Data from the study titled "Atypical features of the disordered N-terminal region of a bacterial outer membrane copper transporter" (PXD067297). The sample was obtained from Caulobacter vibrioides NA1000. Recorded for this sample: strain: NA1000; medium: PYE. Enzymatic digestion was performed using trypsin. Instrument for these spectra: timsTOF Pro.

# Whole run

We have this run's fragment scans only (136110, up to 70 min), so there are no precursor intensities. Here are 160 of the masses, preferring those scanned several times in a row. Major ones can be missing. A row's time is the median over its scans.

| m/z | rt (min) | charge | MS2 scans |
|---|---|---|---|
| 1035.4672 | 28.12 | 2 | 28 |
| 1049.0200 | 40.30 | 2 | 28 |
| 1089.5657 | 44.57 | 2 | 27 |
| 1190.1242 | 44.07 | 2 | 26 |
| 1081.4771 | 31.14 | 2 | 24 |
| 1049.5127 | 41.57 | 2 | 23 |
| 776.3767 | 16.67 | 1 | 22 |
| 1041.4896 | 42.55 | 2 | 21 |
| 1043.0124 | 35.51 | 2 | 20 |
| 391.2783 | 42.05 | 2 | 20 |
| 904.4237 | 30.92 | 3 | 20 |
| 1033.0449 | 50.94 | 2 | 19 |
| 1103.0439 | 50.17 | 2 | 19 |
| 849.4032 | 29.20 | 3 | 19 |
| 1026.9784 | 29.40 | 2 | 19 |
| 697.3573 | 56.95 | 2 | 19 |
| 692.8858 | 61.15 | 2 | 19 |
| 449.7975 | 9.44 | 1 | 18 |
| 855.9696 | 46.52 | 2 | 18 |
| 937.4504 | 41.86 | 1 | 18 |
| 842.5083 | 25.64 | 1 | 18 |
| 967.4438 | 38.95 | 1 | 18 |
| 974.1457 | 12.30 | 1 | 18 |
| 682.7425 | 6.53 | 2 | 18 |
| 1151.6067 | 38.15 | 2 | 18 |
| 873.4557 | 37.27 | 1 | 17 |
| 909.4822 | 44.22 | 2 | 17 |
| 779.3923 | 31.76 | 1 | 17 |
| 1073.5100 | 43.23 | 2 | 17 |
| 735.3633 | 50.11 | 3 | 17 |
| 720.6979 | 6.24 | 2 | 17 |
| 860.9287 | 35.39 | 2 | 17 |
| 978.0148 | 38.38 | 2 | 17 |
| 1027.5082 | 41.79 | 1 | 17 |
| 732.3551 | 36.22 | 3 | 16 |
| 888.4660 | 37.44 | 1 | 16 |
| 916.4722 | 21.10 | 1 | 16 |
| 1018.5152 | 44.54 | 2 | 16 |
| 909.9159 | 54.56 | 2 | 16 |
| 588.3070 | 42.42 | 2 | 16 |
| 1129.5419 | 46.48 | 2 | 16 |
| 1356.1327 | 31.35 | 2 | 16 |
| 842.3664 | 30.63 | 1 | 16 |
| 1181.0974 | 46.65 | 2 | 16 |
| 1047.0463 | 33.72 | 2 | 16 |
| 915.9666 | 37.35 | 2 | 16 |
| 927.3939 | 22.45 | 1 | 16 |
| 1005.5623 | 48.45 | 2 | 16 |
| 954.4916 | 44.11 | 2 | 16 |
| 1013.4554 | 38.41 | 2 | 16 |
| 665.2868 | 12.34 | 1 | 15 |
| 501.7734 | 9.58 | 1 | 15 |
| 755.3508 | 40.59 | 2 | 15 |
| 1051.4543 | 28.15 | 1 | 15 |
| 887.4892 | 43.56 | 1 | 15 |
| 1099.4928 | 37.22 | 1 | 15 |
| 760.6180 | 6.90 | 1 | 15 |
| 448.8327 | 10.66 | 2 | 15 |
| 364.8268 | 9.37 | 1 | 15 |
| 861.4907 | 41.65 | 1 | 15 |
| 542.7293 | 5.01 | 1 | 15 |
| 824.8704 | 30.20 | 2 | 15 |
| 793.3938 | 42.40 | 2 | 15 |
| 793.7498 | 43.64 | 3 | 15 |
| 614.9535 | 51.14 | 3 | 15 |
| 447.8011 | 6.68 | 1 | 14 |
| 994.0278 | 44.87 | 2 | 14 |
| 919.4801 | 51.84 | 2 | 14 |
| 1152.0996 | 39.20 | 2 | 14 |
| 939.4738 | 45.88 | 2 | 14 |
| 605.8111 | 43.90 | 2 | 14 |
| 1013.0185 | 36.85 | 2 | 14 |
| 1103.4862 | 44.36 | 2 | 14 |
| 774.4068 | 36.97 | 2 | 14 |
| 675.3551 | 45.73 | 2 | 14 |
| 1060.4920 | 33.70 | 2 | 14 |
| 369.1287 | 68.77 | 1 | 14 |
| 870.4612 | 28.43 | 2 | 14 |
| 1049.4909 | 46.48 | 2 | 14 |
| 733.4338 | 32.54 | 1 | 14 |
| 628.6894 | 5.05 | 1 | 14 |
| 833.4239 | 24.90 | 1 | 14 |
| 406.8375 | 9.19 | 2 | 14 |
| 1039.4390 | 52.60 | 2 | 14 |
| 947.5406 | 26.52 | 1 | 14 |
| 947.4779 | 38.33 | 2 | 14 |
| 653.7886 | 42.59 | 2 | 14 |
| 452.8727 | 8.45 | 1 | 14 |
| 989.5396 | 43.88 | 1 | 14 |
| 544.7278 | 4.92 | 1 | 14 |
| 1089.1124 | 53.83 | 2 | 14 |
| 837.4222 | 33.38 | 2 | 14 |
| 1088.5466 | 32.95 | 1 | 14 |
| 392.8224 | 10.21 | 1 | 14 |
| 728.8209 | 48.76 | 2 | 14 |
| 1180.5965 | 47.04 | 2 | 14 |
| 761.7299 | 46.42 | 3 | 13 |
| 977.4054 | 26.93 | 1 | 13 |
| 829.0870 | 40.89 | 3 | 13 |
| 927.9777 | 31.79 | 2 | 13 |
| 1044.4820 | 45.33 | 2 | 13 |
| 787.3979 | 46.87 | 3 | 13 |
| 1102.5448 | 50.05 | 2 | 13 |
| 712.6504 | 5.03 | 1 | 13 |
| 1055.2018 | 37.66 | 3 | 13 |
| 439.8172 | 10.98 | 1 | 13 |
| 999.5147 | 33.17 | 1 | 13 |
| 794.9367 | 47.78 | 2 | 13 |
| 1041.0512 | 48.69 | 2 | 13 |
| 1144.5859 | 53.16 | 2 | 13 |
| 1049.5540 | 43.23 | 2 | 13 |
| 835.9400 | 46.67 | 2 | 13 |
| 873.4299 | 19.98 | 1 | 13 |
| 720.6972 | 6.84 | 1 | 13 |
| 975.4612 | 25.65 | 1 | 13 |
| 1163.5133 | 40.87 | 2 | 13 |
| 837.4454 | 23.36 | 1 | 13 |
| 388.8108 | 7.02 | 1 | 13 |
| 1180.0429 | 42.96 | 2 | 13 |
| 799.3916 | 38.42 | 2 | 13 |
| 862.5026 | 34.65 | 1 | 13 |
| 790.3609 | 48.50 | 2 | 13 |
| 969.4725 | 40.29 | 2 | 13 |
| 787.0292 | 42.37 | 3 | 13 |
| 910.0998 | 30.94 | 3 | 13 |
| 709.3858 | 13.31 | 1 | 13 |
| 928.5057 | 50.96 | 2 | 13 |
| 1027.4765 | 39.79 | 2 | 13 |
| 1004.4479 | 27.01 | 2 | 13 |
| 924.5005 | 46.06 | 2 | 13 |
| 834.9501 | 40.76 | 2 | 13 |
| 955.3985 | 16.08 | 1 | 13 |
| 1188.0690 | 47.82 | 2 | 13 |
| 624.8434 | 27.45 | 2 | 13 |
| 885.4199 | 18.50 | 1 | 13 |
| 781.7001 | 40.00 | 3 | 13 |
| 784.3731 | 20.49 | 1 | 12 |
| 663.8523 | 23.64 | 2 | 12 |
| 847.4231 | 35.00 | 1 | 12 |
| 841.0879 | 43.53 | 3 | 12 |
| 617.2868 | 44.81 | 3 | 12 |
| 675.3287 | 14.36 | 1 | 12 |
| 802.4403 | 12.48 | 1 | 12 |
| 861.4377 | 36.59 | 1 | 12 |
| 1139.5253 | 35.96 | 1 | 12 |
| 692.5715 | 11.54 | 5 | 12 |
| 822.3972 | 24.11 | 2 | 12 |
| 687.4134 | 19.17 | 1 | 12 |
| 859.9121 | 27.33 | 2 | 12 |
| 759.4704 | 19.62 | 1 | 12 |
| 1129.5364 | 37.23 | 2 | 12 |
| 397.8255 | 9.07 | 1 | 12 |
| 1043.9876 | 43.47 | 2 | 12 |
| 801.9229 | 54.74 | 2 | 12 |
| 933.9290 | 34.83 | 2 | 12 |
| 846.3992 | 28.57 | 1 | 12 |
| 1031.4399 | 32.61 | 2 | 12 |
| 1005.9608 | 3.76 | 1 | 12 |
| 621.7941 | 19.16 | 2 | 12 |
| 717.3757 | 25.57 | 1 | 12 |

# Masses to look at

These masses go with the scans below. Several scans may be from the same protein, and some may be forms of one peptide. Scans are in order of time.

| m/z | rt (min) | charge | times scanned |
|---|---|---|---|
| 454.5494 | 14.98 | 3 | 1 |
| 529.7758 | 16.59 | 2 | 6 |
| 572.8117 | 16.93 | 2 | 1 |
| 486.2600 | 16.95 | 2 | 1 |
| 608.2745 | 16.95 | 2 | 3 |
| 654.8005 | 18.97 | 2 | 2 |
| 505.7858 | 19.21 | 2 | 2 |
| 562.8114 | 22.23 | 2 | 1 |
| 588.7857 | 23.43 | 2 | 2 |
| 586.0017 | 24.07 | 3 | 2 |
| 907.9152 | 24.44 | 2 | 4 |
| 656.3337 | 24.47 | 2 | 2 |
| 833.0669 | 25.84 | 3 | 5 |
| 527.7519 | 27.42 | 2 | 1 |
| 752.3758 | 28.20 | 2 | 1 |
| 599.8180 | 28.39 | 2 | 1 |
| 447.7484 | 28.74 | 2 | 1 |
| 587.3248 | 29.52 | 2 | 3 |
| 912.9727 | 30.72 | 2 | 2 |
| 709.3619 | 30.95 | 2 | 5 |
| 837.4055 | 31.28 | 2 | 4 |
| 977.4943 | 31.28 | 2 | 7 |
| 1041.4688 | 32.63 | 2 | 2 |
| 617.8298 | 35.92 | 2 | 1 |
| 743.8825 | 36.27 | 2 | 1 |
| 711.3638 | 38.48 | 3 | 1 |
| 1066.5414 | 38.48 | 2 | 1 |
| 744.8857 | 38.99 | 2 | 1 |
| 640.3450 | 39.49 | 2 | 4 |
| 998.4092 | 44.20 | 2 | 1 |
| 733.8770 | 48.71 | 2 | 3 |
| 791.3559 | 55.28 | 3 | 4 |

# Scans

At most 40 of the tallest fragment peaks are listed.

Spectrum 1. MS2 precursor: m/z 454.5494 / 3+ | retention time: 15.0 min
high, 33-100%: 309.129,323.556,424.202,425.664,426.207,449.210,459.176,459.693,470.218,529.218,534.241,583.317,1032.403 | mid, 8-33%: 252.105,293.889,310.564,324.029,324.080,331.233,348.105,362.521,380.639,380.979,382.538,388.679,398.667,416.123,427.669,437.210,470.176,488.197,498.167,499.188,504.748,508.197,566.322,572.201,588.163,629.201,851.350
Top candidate: GGHGPQNMHDAIK (90%)
Annotated peaks: [(252.105, "b3"), (309.129, "b4"), (331.233, "y3"), (437.210, "HDAI internal"), (470.218, "y8-17^2"), (534.241, "b6"), (583.317, "y5")]

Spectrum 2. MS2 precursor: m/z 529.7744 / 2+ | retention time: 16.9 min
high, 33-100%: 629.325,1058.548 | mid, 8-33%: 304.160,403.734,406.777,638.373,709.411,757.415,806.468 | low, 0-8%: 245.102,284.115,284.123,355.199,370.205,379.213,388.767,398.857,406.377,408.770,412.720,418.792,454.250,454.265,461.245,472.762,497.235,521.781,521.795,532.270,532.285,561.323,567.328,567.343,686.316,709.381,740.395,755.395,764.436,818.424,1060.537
Top candidate: DSVKPLN(deam)ER (98%)
Annotated peaks: [(284.123, "b3-18"), (304.160, "y2"), (370.205, "y6-18^2"), (379.213, "y6^2"), (454.265, "KPLN(deam) internal"), (532.270, "y4"), (629.325, "y5"), (740.395, "y6-17"), (755.395, "b7"), (757.415, "y6"), (1058.548, "parent")]

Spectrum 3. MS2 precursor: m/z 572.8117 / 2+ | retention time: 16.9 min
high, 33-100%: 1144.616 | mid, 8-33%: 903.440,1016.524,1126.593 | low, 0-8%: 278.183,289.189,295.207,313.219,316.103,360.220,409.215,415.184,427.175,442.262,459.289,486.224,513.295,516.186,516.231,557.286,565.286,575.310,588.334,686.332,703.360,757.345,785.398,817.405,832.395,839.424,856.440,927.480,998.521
Top candidate: KLAEDQ(deam)VAAAK (99%)
Annotated peaks: [(289.189, "y3"), (313.219, "b3"), (360.220, "y4"), (415.184, "DQ(deam)VA internal"), (442.262, "b4"), (459.289, "y5"), (557.286, "b5"), (588.334, "y6"), (686.332, "b6"), (703.360, "y7"), (785.398, "b7"), (832.395, "y8"), (839.424, "b8-17"), (856.440, "b8"), (903.440, "y9"), (927.480, "b9"), (998.521, "b10"), (1016.524, "y10"), (1144.616, "parent")]

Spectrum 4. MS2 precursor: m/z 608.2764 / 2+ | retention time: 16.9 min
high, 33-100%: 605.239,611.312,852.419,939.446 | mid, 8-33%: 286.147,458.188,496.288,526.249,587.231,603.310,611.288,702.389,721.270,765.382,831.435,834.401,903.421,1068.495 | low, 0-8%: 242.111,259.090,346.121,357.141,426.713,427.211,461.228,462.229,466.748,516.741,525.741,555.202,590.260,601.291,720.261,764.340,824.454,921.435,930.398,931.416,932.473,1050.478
Top candidate: ERPIDPGSSEE (99%)
Annotated peaks: [(242.111, "PGS internal"), (259.090, "y2-18"), (286.147, "b2"), (346.121, "y3-18"), (357.141, "DPGS internal"), (426.713, "b8^2"), (458.188, "PGSSE internal"), (461.228, "b9-18^2"), (496.288, "b4"), (525.741, "b10-18^2"), (587.231, "y6-18"), (605.239, "y6"), (611.312, "b5"), (720.261, "y7"), (765.382, "b7"), (834.401, "b8-18"), (852.419, "b8"), (921.435, "b9-18"), (930.398, "y9"), (939.446, "b9"), (1050.478, "b10-18"), (1068.495, "b10")]

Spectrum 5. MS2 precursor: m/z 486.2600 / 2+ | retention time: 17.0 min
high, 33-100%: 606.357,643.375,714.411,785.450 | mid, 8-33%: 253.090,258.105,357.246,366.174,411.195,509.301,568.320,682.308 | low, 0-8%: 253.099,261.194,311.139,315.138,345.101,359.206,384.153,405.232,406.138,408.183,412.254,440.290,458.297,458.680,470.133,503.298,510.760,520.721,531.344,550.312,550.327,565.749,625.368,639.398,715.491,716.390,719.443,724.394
Top candidate: DAAAGQTPIK (99%)
Annotated peaks: [(258.105, "b3"), (311.139, "b4-18"), (357.246, "y3"), (440.290, "y4-18"), (458.297, "y4"), (625.368, "y6-18"), (643.375, "y6"), (714.411, "y7"), (785.450, "y8")]

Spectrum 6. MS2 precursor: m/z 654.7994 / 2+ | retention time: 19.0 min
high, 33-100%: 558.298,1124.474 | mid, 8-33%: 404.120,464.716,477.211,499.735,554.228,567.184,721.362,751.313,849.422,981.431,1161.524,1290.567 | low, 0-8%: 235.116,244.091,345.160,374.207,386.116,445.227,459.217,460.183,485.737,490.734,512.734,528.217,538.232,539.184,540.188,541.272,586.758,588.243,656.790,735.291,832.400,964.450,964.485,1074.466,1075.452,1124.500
Top candidate: AIC(cam)DQYPSAQR (99%)
Annotated peaks: [(244.091, "DQ internal"), (345.160, "b3"), (404.120, "C(cam)DQ internal"), (460.183, "b4"), (541.272, "y5-17"), (554.228, "y9-17^2"), (558.298, "y5"), (567.184, "C(cam)DQY internal"), (588.243, "b5"), (721.362, "y6"), (751.313, "b6"), (832.400, "y7-17"), (849.422, "y7"), (964.450, "y8"), (1124.474, "y9")]

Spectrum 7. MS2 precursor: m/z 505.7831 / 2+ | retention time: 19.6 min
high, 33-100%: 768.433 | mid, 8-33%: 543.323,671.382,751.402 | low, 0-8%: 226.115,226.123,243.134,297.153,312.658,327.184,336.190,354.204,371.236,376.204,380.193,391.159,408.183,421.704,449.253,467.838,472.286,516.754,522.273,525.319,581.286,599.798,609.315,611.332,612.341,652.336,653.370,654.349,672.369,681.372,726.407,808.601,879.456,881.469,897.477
Top candidate: LEPQATPVR (99%)
Annotated peaks: [(243.134, "b2"), (297.153, "PQA internal"), (371.236, "y3"), (376.204, "y7-17^2"), (472.286, "y4"), (543.323, "y5"), (653.370, "y6-18"), (654.349, "y6-17"), (671.382, "y6"), (751.402, "y7-17"), (768.433, "y7"), (897.477, "y8")]

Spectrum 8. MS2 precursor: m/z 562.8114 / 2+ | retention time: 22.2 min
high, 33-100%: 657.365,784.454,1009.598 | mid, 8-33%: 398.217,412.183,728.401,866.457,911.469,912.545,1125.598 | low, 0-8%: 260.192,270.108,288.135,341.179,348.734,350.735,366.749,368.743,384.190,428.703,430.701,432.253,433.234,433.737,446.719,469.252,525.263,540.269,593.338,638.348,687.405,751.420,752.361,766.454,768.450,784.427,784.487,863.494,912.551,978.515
Top candidate: DPKPGDAAILK (90%)
Annotated peaks: [(260.192, "y2"), (270.108, "PGD internal"), (341.179, "b3"), (412.183, "PGDAA internal"), (525.263, "PGDAAI internal"), (687.405, "y7"), (752.361, "b8"), (766.454, "y8-18"), (784.454, "y8"), (912.551, "y9"), (978.515, "b10"), (1009.598, "y10")]

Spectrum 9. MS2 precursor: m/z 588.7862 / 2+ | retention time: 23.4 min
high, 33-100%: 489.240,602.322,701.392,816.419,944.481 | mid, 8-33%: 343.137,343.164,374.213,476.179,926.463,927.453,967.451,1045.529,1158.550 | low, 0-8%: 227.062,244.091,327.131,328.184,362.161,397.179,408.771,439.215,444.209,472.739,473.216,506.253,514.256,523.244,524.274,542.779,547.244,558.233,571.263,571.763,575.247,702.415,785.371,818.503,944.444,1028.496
Top candidate: MTQDVLDQAR (99%)
Annotated peaks: [(244.091, "QD internal"), (328.184, "DVL internal"), (374.213, "y3"), (444.209, "TQDV internal"), (472.739, "y8^2"), (476.179, "b4"), (489.240, "y4"), (514.256, "y9-18^2"), (575.247, "b5"), (602.322, "y5"), (701.392, "y6"), (816.419, "y7"), (926.463, "y8-18"), (927.453, "y8-17"), (944.481, "y8"), (1028.496, "y9-17"), (1045.529, "y9")]

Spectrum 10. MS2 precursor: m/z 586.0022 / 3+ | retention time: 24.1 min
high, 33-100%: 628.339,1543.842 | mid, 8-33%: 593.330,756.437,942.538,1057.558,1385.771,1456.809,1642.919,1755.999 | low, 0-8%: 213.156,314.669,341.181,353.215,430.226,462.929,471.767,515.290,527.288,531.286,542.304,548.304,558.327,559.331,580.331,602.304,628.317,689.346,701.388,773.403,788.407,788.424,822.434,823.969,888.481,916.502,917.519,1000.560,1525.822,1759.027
Top candidate: IVSASIKDSVKPLNER (99%)
Annotated peaks: [(213.156, "b2"), (314.669, "y5^2"), (353.215, "b4-18"), (430.226, "KDSV internal"), (471.767, "y8^2"), (531.286, "y4"), (548.304, "y15^3"), (580.331, "parent-17^3"), (593.330, "y10^2"), (628.339, "y5"), (756.437, "y6"), (942.538, "y8"), (1000.560, "b10"), (1057.558, "y9"), (1385.771, "y12"), (1456.809, "y13"), (1525.822, "y14-18"), (1543.842, "y14"), (1642.919, "y15"), (1755.999, "parent")]

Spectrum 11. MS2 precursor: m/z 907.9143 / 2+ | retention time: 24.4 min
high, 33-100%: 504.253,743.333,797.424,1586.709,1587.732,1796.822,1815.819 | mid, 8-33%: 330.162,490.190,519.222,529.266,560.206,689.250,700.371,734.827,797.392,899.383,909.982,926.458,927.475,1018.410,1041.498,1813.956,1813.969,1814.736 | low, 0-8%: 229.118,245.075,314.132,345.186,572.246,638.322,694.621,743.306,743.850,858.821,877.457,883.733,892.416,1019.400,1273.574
Top candidate: VETPDTMDEPPVGQSGR (99%)
Annotated peaks: [(229.118, "b2"), (245.075, "DE internal"), (314.132, "TPD internal"), (330.162, "b3"), (504.253, "y5"), (700.371, "y7"), (734.827, "y14-17^2"), (743.333, "y14^2"), (797.424, "y8"), (926.458, "y9"), (1018.410, "b9"), (1041.498, "y10"), (1273.574, "y12"), (1586.709, "y15")]

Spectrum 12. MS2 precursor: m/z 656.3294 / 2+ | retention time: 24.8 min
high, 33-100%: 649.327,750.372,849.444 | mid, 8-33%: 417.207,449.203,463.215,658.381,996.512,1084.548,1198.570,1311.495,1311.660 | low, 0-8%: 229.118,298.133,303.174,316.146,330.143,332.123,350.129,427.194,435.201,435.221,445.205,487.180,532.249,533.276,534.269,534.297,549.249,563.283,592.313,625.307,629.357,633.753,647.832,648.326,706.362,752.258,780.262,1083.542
Top candidate: IDSFVTGGTTTGR (99%)
Annotated peaks: [(229.118, "b2"), (316.146, "b3"), (417.207, "y4-17"), (435.221, "a4"), (445.205, "b4-18"), (449.203, "DSFV internal"), (463.215, "b4"), (533.276, "y11-18^2"), (592.313, "y6"), (649.327, "y7"), (750.372, "y8"), (849.444, "y9"), (996.512, "y10"), (1083.542, "y11"), (1198.570, "y12"), (1311.660, "parent")]

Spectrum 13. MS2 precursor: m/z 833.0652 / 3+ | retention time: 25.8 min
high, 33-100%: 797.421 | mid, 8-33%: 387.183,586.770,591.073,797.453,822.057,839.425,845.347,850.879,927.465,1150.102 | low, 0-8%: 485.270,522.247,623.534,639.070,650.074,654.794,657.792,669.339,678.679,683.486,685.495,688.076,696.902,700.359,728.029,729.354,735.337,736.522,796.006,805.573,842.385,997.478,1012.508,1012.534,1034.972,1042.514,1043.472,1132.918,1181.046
Compared with scan 11, the neutral mass is about 682.36 Da heavier. The peaks in common include scan 11's y7 and y8. Moved by the same mass: that scan's b3 to 1012.534 (b10 here).
Top candidate: LSGEPAKVETPDTMDEPPVGQSGR (50%)
Annotated peaks: [(387.183, "b4"), (586.770, "y11^2"), (700.359, "y7"), (797.421, "y8"), (842.385, "b16-17^2"), (850.879, "b16^2"), (997.478, "b19^2"), (1012.534, "b10")]

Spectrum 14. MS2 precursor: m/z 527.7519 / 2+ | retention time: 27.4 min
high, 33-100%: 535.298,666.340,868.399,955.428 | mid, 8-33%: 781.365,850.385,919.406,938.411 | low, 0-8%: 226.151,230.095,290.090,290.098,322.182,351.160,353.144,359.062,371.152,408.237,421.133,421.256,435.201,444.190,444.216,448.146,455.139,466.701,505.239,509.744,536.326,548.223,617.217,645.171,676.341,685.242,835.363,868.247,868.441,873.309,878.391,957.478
Top candidate: VSSDMNVFR (99%)
Annotated peaks: [(290.098, "SSD internal"), (371.152, "b4-18"), (421.256, "y3"), (448.146, "SDMN internal"), (535.298, "y4"), (617.217, "b6-17"), (666.340, "y5"), (781.365, "y6"), (850.385, "y7-18"), (868.399, "y7"), (938.411, "y8-17"), (955.428, "y8")]

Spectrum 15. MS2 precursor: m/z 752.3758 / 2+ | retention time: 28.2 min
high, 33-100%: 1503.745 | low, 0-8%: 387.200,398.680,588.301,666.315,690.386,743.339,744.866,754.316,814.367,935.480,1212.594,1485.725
Top candidate: KYNYSSAPFLADK (90%)
Annotated peaks: [(690.386, "y6"), (743.339, "b6"), (814.367, "b7"), (935.480, "y9"), (1212.594, "y11"), (1503.745, "parent")]

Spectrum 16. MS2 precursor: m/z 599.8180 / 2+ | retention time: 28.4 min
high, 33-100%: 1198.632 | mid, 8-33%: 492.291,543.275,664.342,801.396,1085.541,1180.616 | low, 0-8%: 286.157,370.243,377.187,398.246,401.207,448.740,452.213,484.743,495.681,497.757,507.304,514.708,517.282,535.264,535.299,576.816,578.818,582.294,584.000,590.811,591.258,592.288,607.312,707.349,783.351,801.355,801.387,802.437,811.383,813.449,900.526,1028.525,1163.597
Top candidate: IGNLHGDFGLR (99%)
Annotated peaks: [(370.243, "a4"), (398.246, "b4"), (401.207, "y7^2"), (448.740, "y8-18^2"), (492.291, "y4"), (507.304, "a5"), (517.282, "b5-18"), (535.299, "b5"), (543.275, "y10^2"), (590.811, "parent-18^2"), (607.312, "y5"), (664.342, "y6"), (707.349, "b7"), (801.396, "y7"), (1028.525, "y9"), (1085.541, "y10"), (1198.632, "parent")]

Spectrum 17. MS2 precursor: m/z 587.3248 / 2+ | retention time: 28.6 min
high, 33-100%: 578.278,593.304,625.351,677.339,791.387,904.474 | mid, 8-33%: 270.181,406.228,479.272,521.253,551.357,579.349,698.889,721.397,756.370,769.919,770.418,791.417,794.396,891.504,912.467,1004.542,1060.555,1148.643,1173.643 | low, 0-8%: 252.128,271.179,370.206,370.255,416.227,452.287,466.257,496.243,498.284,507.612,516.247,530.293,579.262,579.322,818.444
Top candidate: LGVINVGDTTGK (99%)
Annotated peaks: [(270.181, "b3"), (406.228, "y4"), (521.253, "y5"), (578.278, "y6"), (579.349, "b6-17"), (677.339, "y7"), (791.387, "y8"), (904.474, "y9"), (1060.555, "y11"), (1173.643, "parent")]

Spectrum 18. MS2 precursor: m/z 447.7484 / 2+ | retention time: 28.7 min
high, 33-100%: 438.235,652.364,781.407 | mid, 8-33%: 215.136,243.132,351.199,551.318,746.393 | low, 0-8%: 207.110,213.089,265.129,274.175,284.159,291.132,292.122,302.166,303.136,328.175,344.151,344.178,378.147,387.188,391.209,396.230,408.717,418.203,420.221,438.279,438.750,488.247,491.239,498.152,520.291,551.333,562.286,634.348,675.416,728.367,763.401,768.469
Top candidate: IETISFGK (99%)
Annotated peaks: [(215.136, "a2"), (243.132, "b2"), (344.178, "b3"), (351.199, "y3"), (391.209, "y7^2"), (420.221, "y4-18"), (438.235, "y4"), (438.750, "parent-18^2"), (551.318, "y5"), (634.348, "y6-18"), (652.364, "y6"), (763.401, "y7-18"), (781.407, "y7")]

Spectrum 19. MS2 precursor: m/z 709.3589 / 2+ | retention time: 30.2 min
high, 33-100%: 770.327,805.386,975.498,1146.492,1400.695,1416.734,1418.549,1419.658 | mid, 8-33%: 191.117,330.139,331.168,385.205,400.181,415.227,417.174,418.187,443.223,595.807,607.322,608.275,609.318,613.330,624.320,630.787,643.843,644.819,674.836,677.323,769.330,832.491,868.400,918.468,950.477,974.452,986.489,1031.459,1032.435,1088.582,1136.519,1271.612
Top candidate: NSQLGLGDVQMAGK (90%)
Annotated peaks: [(330.139, "b3"), (400.181, "GDVQ internal"), (415.227, "a4"), (443.223, "b4"), (613.330, "b6"), (805.386, "y8"), (918.468, "y9"), (975.498, "y10"), (1088.582, "y11"), (1271.612, "b13")]
Likely also present: VGLDYVSC(cam)SPYR (2+, m/z 708.33): b4 385.205, y6 769.330, y7 868.400, y8 1031.459, y9 1146.492

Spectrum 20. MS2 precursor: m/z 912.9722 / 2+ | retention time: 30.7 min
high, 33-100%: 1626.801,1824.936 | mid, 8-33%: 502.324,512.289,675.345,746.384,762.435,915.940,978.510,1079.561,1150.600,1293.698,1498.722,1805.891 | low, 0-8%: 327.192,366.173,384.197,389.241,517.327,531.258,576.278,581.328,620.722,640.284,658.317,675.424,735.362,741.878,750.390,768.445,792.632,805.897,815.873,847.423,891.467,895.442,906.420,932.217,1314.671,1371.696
Top candidate: VVQQGYATSEPYLIEK (99%)
Annotated peaks: [(389.241, "y3"), (502.324, "y4"), (512.289, "b5"), (658.317, "b6-17"), (675.345, "b6"), (746.384, "b7"), (762.435, "y6"), (847.423, "b8"), (891.467, "y7"), (978.510, "y8"), (1079.561, "y9"), (1150.600, "y10"), (1498.722, "y13"), (1626.801, "y14"), (1824.936, "parent")]

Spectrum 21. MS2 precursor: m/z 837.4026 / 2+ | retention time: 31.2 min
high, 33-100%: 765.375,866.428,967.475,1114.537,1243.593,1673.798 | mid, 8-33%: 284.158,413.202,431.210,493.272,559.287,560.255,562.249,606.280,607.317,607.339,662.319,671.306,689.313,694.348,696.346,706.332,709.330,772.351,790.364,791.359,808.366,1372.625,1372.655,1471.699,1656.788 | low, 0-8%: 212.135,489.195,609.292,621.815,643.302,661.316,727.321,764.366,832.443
Top candidate: TTVEQ(deam)FTTASNQAFK (99%)
Annotated peaks: [(284.158, "b3-18"), (413.202, "b4-18"), (431.210, "b4"), (493.272, "y4"), (560.255, "b5"), (607.317, "y5"), (689.313, "b6-18"), (694.348, "y6"), (765.375, "y7"), (790.364, "b7-18"), (791.359, "b7-17"), (808.366, "b7"), (866.428, "y8"), (967.475, "y9"), (1114.537, "y10"), (1243.593, "y11"), (1372.625, "y12"), (1471.699, "y13")]

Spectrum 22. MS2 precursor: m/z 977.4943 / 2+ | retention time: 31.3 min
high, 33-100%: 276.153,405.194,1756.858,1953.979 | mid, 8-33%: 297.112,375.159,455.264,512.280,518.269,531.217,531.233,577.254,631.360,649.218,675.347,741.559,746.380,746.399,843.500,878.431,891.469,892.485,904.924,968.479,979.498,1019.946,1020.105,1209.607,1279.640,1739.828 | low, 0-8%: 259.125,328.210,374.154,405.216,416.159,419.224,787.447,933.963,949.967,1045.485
Relative to scan 20, the neutral mass is about 129.04 Da heavier. Shared peaks include scan 20's b5, b6 and b7. Moved by the same mass: that scan's y4 to 631.360 (y5 here), y6 to 891.469 (y7 here), y10 to 1279.640 (y11 here).
Top candidate: VVQQGYATSEPYLIEKE (99%)
Annotated peaks: [(259.125, "y2-17"), (276.153, "y2"), (405.194, "y3"), (455.264, "b4"), (512.280, "b5"), (631.360, "y5"), (675.347, "b6"), (746.380, "b7"), (878.431, "y15^2"), (891.469, "y7"), (968.479, "parent-18^2"), (1045.485, "b10-18"), (1279.640, "y11"), (1953.979, "parent")]

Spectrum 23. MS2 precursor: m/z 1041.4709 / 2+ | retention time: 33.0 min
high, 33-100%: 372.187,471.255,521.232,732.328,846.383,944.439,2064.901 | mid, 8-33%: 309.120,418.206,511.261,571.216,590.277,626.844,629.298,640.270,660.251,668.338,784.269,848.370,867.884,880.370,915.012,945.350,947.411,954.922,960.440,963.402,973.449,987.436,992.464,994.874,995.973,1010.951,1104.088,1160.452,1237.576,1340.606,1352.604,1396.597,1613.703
Top candidate: SNAVVGSAGGC(cam)YLNPNPQGYG (90%)
Annotated peaks: [(372.187, "b4"), (471.255, "b5"), (521.232, "y5"), (668.338, "b8-18"), (732.328, "y7"), (846.383, "y8"), (1396.597, "y13")]

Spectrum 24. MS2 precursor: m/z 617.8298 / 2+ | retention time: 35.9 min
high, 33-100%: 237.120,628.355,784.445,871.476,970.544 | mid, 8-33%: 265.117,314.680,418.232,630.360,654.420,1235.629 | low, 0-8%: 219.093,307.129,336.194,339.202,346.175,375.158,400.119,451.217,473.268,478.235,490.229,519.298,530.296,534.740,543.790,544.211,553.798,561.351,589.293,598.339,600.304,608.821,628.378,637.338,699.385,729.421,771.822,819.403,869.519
Top candidate: TYVSGVPVWAR (85%)
Annotated peaks: [(237.120, "a2"), (265.117, "b2"), (314.680, "y5^2"), (336.194, "a3"), (346.175, "b3-18"), (451.217, "b4"), (490.229, "b5-18"), (589.293, "b6-18"), (608.821, "parent-18^2"), (628.355, "y5"), (784.445, "y7"), (871.476, "y8"), (970.544, "y9")]

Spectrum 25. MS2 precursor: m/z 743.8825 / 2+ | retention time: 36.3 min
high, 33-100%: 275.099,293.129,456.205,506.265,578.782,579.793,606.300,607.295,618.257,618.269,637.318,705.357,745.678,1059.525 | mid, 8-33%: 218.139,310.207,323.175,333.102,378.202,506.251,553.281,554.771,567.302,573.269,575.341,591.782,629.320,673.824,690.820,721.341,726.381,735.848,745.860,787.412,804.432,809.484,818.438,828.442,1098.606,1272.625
Top candidate: TIYQYIVPTTC(cam)K (99%)
Annotated peaks: [(378.202, "b3"), (506.265, "b4"), (606.300, "y5"), (705.357, "y6"), (818.438, "y7"), (1272.625, "y10")]

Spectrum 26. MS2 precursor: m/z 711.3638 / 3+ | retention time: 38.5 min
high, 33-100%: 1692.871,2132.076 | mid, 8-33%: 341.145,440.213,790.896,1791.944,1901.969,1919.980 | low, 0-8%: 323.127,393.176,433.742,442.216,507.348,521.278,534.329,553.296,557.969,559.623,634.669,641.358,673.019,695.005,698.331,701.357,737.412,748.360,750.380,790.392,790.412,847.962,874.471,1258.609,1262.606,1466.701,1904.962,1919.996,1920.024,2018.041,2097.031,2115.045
Top candidate: DPQVLIAHPDQGINGIADMK (90%)
Annotated peaks: [(341.145, "b3"), (393.176, "y3"), (440.213, "b4"), (553.296, "b5"), (673.019, "y19^3"), (698.331, "y13^2"), (737.412, "b7"), (748.360, "y7"), (790.392, "y15^2"), (790.896, "y15^2 13C"), (874.471, "b8"), (1258.609, "y12"), (1466.701, "y14"), (1692.871, "y16"), (1791.944, "y17"), (1901.969, "y18-18"), (1919.996, "y18"), (2132.076, "parent")]

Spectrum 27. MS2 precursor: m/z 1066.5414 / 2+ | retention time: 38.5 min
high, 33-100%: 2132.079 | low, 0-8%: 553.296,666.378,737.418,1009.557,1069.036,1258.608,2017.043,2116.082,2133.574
The same neutral mass as scan 26, in a different charge state and at about the same time. Shared peaks include scan 26's b5, b7 and y12.
Top candidate: DPQVLIAHPDQGINGIADMK (90%)
Annotated peaks: [(553.296, "b5"), (666.378, "b6"), (737.418, "b7"), (1258.608, "y12"), (2017.043, "y19"), (2132.079, "parent")]

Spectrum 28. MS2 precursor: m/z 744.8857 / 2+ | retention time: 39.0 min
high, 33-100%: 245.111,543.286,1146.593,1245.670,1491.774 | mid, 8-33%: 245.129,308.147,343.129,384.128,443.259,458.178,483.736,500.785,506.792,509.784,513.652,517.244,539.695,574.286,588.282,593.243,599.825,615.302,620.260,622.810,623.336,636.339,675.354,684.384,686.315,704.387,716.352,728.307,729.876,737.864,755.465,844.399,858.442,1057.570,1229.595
Top candidate: no peptide assigned

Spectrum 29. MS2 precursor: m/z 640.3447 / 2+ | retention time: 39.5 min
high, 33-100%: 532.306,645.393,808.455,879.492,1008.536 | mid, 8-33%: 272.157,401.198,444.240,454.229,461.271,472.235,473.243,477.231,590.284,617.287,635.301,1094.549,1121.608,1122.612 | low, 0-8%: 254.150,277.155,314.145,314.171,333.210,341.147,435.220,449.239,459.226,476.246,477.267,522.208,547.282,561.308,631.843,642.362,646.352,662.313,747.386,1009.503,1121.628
Top candidate: SALEAYIAQVSK (99%)
Annotated peaks: [(254.150, "b3-18"), (272.157, "b3"), (277.155, "YI internal"), (314.171, "ALE internal"), (333.210, "y3"), (401.198, "b4"), (444.240, "y4-17"), (454.229, "b5-18"), (461.271, "y4"), (472.235, "b5"), (476.246, "YIAQ internal"), (477.231, "LEAY internal"), (532.306, "y5"), (561.308, "y10^2"), (617.287, "b6-18"), (631.843, "parent-17^2"), (635.301, "b6"), (645.393, "y6"), (808.455, "y7"), (879.492, "y8"), (1008.536, "y9"), (1121.628, "y10")]

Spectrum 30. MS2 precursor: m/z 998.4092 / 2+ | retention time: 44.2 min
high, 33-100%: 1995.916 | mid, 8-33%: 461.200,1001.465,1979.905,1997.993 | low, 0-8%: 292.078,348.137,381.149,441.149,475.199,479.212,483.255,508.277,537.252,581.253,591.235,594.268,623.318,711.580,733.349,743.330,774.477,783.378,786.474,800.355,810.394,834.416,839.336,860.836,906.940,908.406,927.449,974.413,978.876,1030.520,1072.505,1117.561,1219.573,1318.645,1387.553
Top candidate: no peptide assigned

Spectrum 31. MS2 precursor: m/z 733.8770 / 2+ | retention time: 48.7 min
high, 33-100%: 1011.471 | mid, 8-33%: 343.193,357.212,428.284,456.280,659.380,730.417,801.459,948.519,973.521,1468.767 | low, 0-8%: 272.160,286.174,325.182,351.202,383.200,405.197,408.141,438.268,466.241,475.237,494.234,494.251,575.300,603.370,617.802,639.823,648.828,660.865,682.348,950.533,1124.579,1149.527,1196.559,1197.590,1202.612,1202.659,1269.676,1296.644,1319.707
Top candidate: VGDALDPNTQIGPAV (60%)
Annotated peaks: [(286.174, "y3"), (343.193, "y4"), (456.280, "y5"), (1011.471, "b10"), (1124.579, "b11")]

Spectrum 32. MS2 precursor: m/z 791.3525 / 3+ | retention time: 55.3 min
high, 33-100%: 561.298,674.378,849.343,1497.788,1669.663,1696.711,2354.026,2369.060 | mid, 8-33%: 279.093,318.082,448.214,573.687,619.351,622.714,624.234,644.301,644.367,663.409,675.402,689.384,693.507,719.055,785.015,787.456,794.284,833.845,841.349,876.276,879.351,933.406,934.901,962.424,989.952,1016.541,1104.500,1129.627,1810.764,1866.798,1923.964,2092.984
Top candidate: no confident match

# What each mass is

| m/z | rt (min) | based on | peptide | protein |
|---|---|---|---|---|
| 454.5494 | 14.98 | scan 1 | GGHGPQNMHDAIK | Cell elongation specific D,D-transpeptidase (A0A0H3C8J0) |
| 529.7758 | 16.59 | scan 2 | DSVKPLN(deam)ER | PHB granule-associated protein, phasin2 (A0A0H3CBK2) |
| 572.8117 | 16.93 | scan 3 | KLAEDQ(deam)VAAAK | PHB granule-associated protein, phasin2 (A0A0H3CBK2) |
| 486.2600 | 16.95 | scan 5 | DAAAGQTPIK | ABC transporter substrate-binding protein (A0A0H3CCW7) |
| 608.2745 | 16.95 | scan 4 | ERPIDPGSSEE | pal |
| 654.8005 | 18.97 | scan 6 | AIC(cam)DQYPSAQR | TonB-dependent receptor (A0A0H3C6A4) |
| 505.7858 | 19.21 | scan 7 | LEPQATPVR | Disulfide bond formation protein B (A0A0H3CBN9) |
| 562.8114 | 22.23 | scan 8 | DPKPGDAAILK | ABC transporter substrate-binding protein (A0A0H3CCW7) |
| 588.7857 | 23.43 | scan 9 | MTQDVLDQAR | ABC transporter substrate-binding protein (A0A0H3CCW7) |
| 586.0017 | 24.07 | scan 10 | IVSASIKDSVKPLNER | PHB granule-associated protein, phasin2 (A0A0H3CBK2) |
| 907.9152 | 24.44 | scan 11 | VETPDTMDEPPVGQSGR | Uncharacterized protein (A0A0H3ICZ4) |
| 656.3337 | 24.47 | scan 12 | IDSFVTGGTTTGR | TonB-dependent receptor (A0A0H3C6A4) |
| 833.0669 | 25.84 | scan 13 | LSGEPAKVETPDTMDEPPVGQSGR (uncertain) | Uncharacterized protein (A0A0H3ICZ4), if the peptide is right |
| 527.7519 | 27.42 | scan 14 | VSSDMNVFR | TonB-dependent receptor (A0A0H3C6A4) |
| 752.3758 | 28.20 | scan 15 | KYNYSSAPFLADK | ABC transporter substrate-binding protein (A0A0H3CCW7) |
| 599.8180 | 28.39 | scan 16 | IGNLHGDFGLR | TonB-dependent receptor (A0A0H3C6A4) |
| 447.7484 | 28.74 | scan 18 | IETISFGK | pal |
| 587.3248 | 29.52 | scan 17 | LGVINVGDTTGK | kduI |
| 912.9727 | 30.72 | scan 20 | VVQQGYATSEPYLIEK | ABC transporter substrate-binding protein (A0A0H3CCW7) |
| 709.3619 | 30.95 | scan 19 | NSQLGLGDVQMAGK | Cell elongation specific D,D-transpeptidase (A0A0H3C8J0) |
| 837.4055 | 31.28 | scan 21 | TTVEQ(deam)FTTASNQAFK | PHB granule-associated protein, phasin2 (A0A0H3CBK2) |
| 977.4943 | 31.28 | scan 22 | VVQQGYATSEPYLIEKE | ABC transporter substrate-binding protein (A0A0H3CCW7) |
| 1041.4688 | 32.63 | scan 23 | SNAVVGSAGGC(cam)YLNPNPQGYG | TonB-dependent receptor (A0A0H3C6A4) |
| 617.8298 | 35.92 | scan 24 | TYVSGVPVWAR | Uncharacterized protein (A0A0H3ICZ4) |
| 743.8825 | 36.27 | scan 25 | TIYQYIVPTTC(cam)K | kduI |
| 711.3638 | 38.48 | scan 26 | DPQVLIAHPDQGINGIADMK | ABC transporter substrate-binding protein (A0A0H3CCW7) |
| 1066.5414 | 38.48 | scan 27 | DPQVLIAHPDQGINGIADMK | ABC transporter substrate-binding protein (A0A0H3CCW7) |
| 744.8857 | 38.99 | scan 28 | not assigned | - |
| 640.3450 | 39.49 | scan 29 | SALEAYIAQVSK | PHB granule-associated protein, phasin2 (A0A0H3CBK2) |
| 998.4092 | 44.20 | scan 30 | not assigned | - |
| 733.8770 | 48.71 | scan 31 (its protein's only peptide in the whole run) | VGDALDPNTQIGPAV (uncertain) | xylA, if the peptide is right (rests on one peptide) |
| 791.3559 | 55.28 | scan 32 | not assigned | - |

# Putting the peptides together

- Scans 1 and 19: 2 peptides of Cell elongation specific D,D-transpeptidase (CCNA_01615, A0A0H3C8J0). These scans cover residues 376-388 and 537-550 of its 672 residues.
- Scans 2, 3, 10, 21 and 29: 5 peptides of PHB granule-associated protein, phasin2 (CCNA_02242, A0A0H3CBK2). These scans cover residues 9-23, 71-81, 102-113 and 117-132 of its 144 residues.
- Scans 4 and 18: 2 peptides of Peptidoglycan-associated lipoprotein (pal, A0A0H3CC28). These scans cover residues 153-171 of its 188 residues.
- Scans 5, 8, 9, 15, 20, 22, 26 and 27: 7 peptides of ABC transporter substrate-binding protein (CCNA_02716, A0A0H3CCW7). These scans cover residues 28-37, 118-137, 168-180, 182-198, 252-262 and 267-276 of its 334 residues.
- Scans 6, 12, 14, 16 and 23: 5 peptides of TonB-dependent receptor (CCNA_01021, A0A0H3C6A4). These scans cover residues 428-459, 515-523, 697-707 and 840-852 of its 1037 residues.
- Scans 11 and 24: 2 peptides of Uncharacterized protein (CCNA_03901, A0A0H3ICZ4). These scans cover residues 11-21 and 88-104 of its 107 residues. Scan 13 may belong here too.
- Scans 17 and 25: 2 peptides of 4-deoxy-L-threo-5-hexosulose-uronate ketol-isomerase (kduI, B8H5V5). These scans cover residues 80-91 and 163-174 of its 279 residues.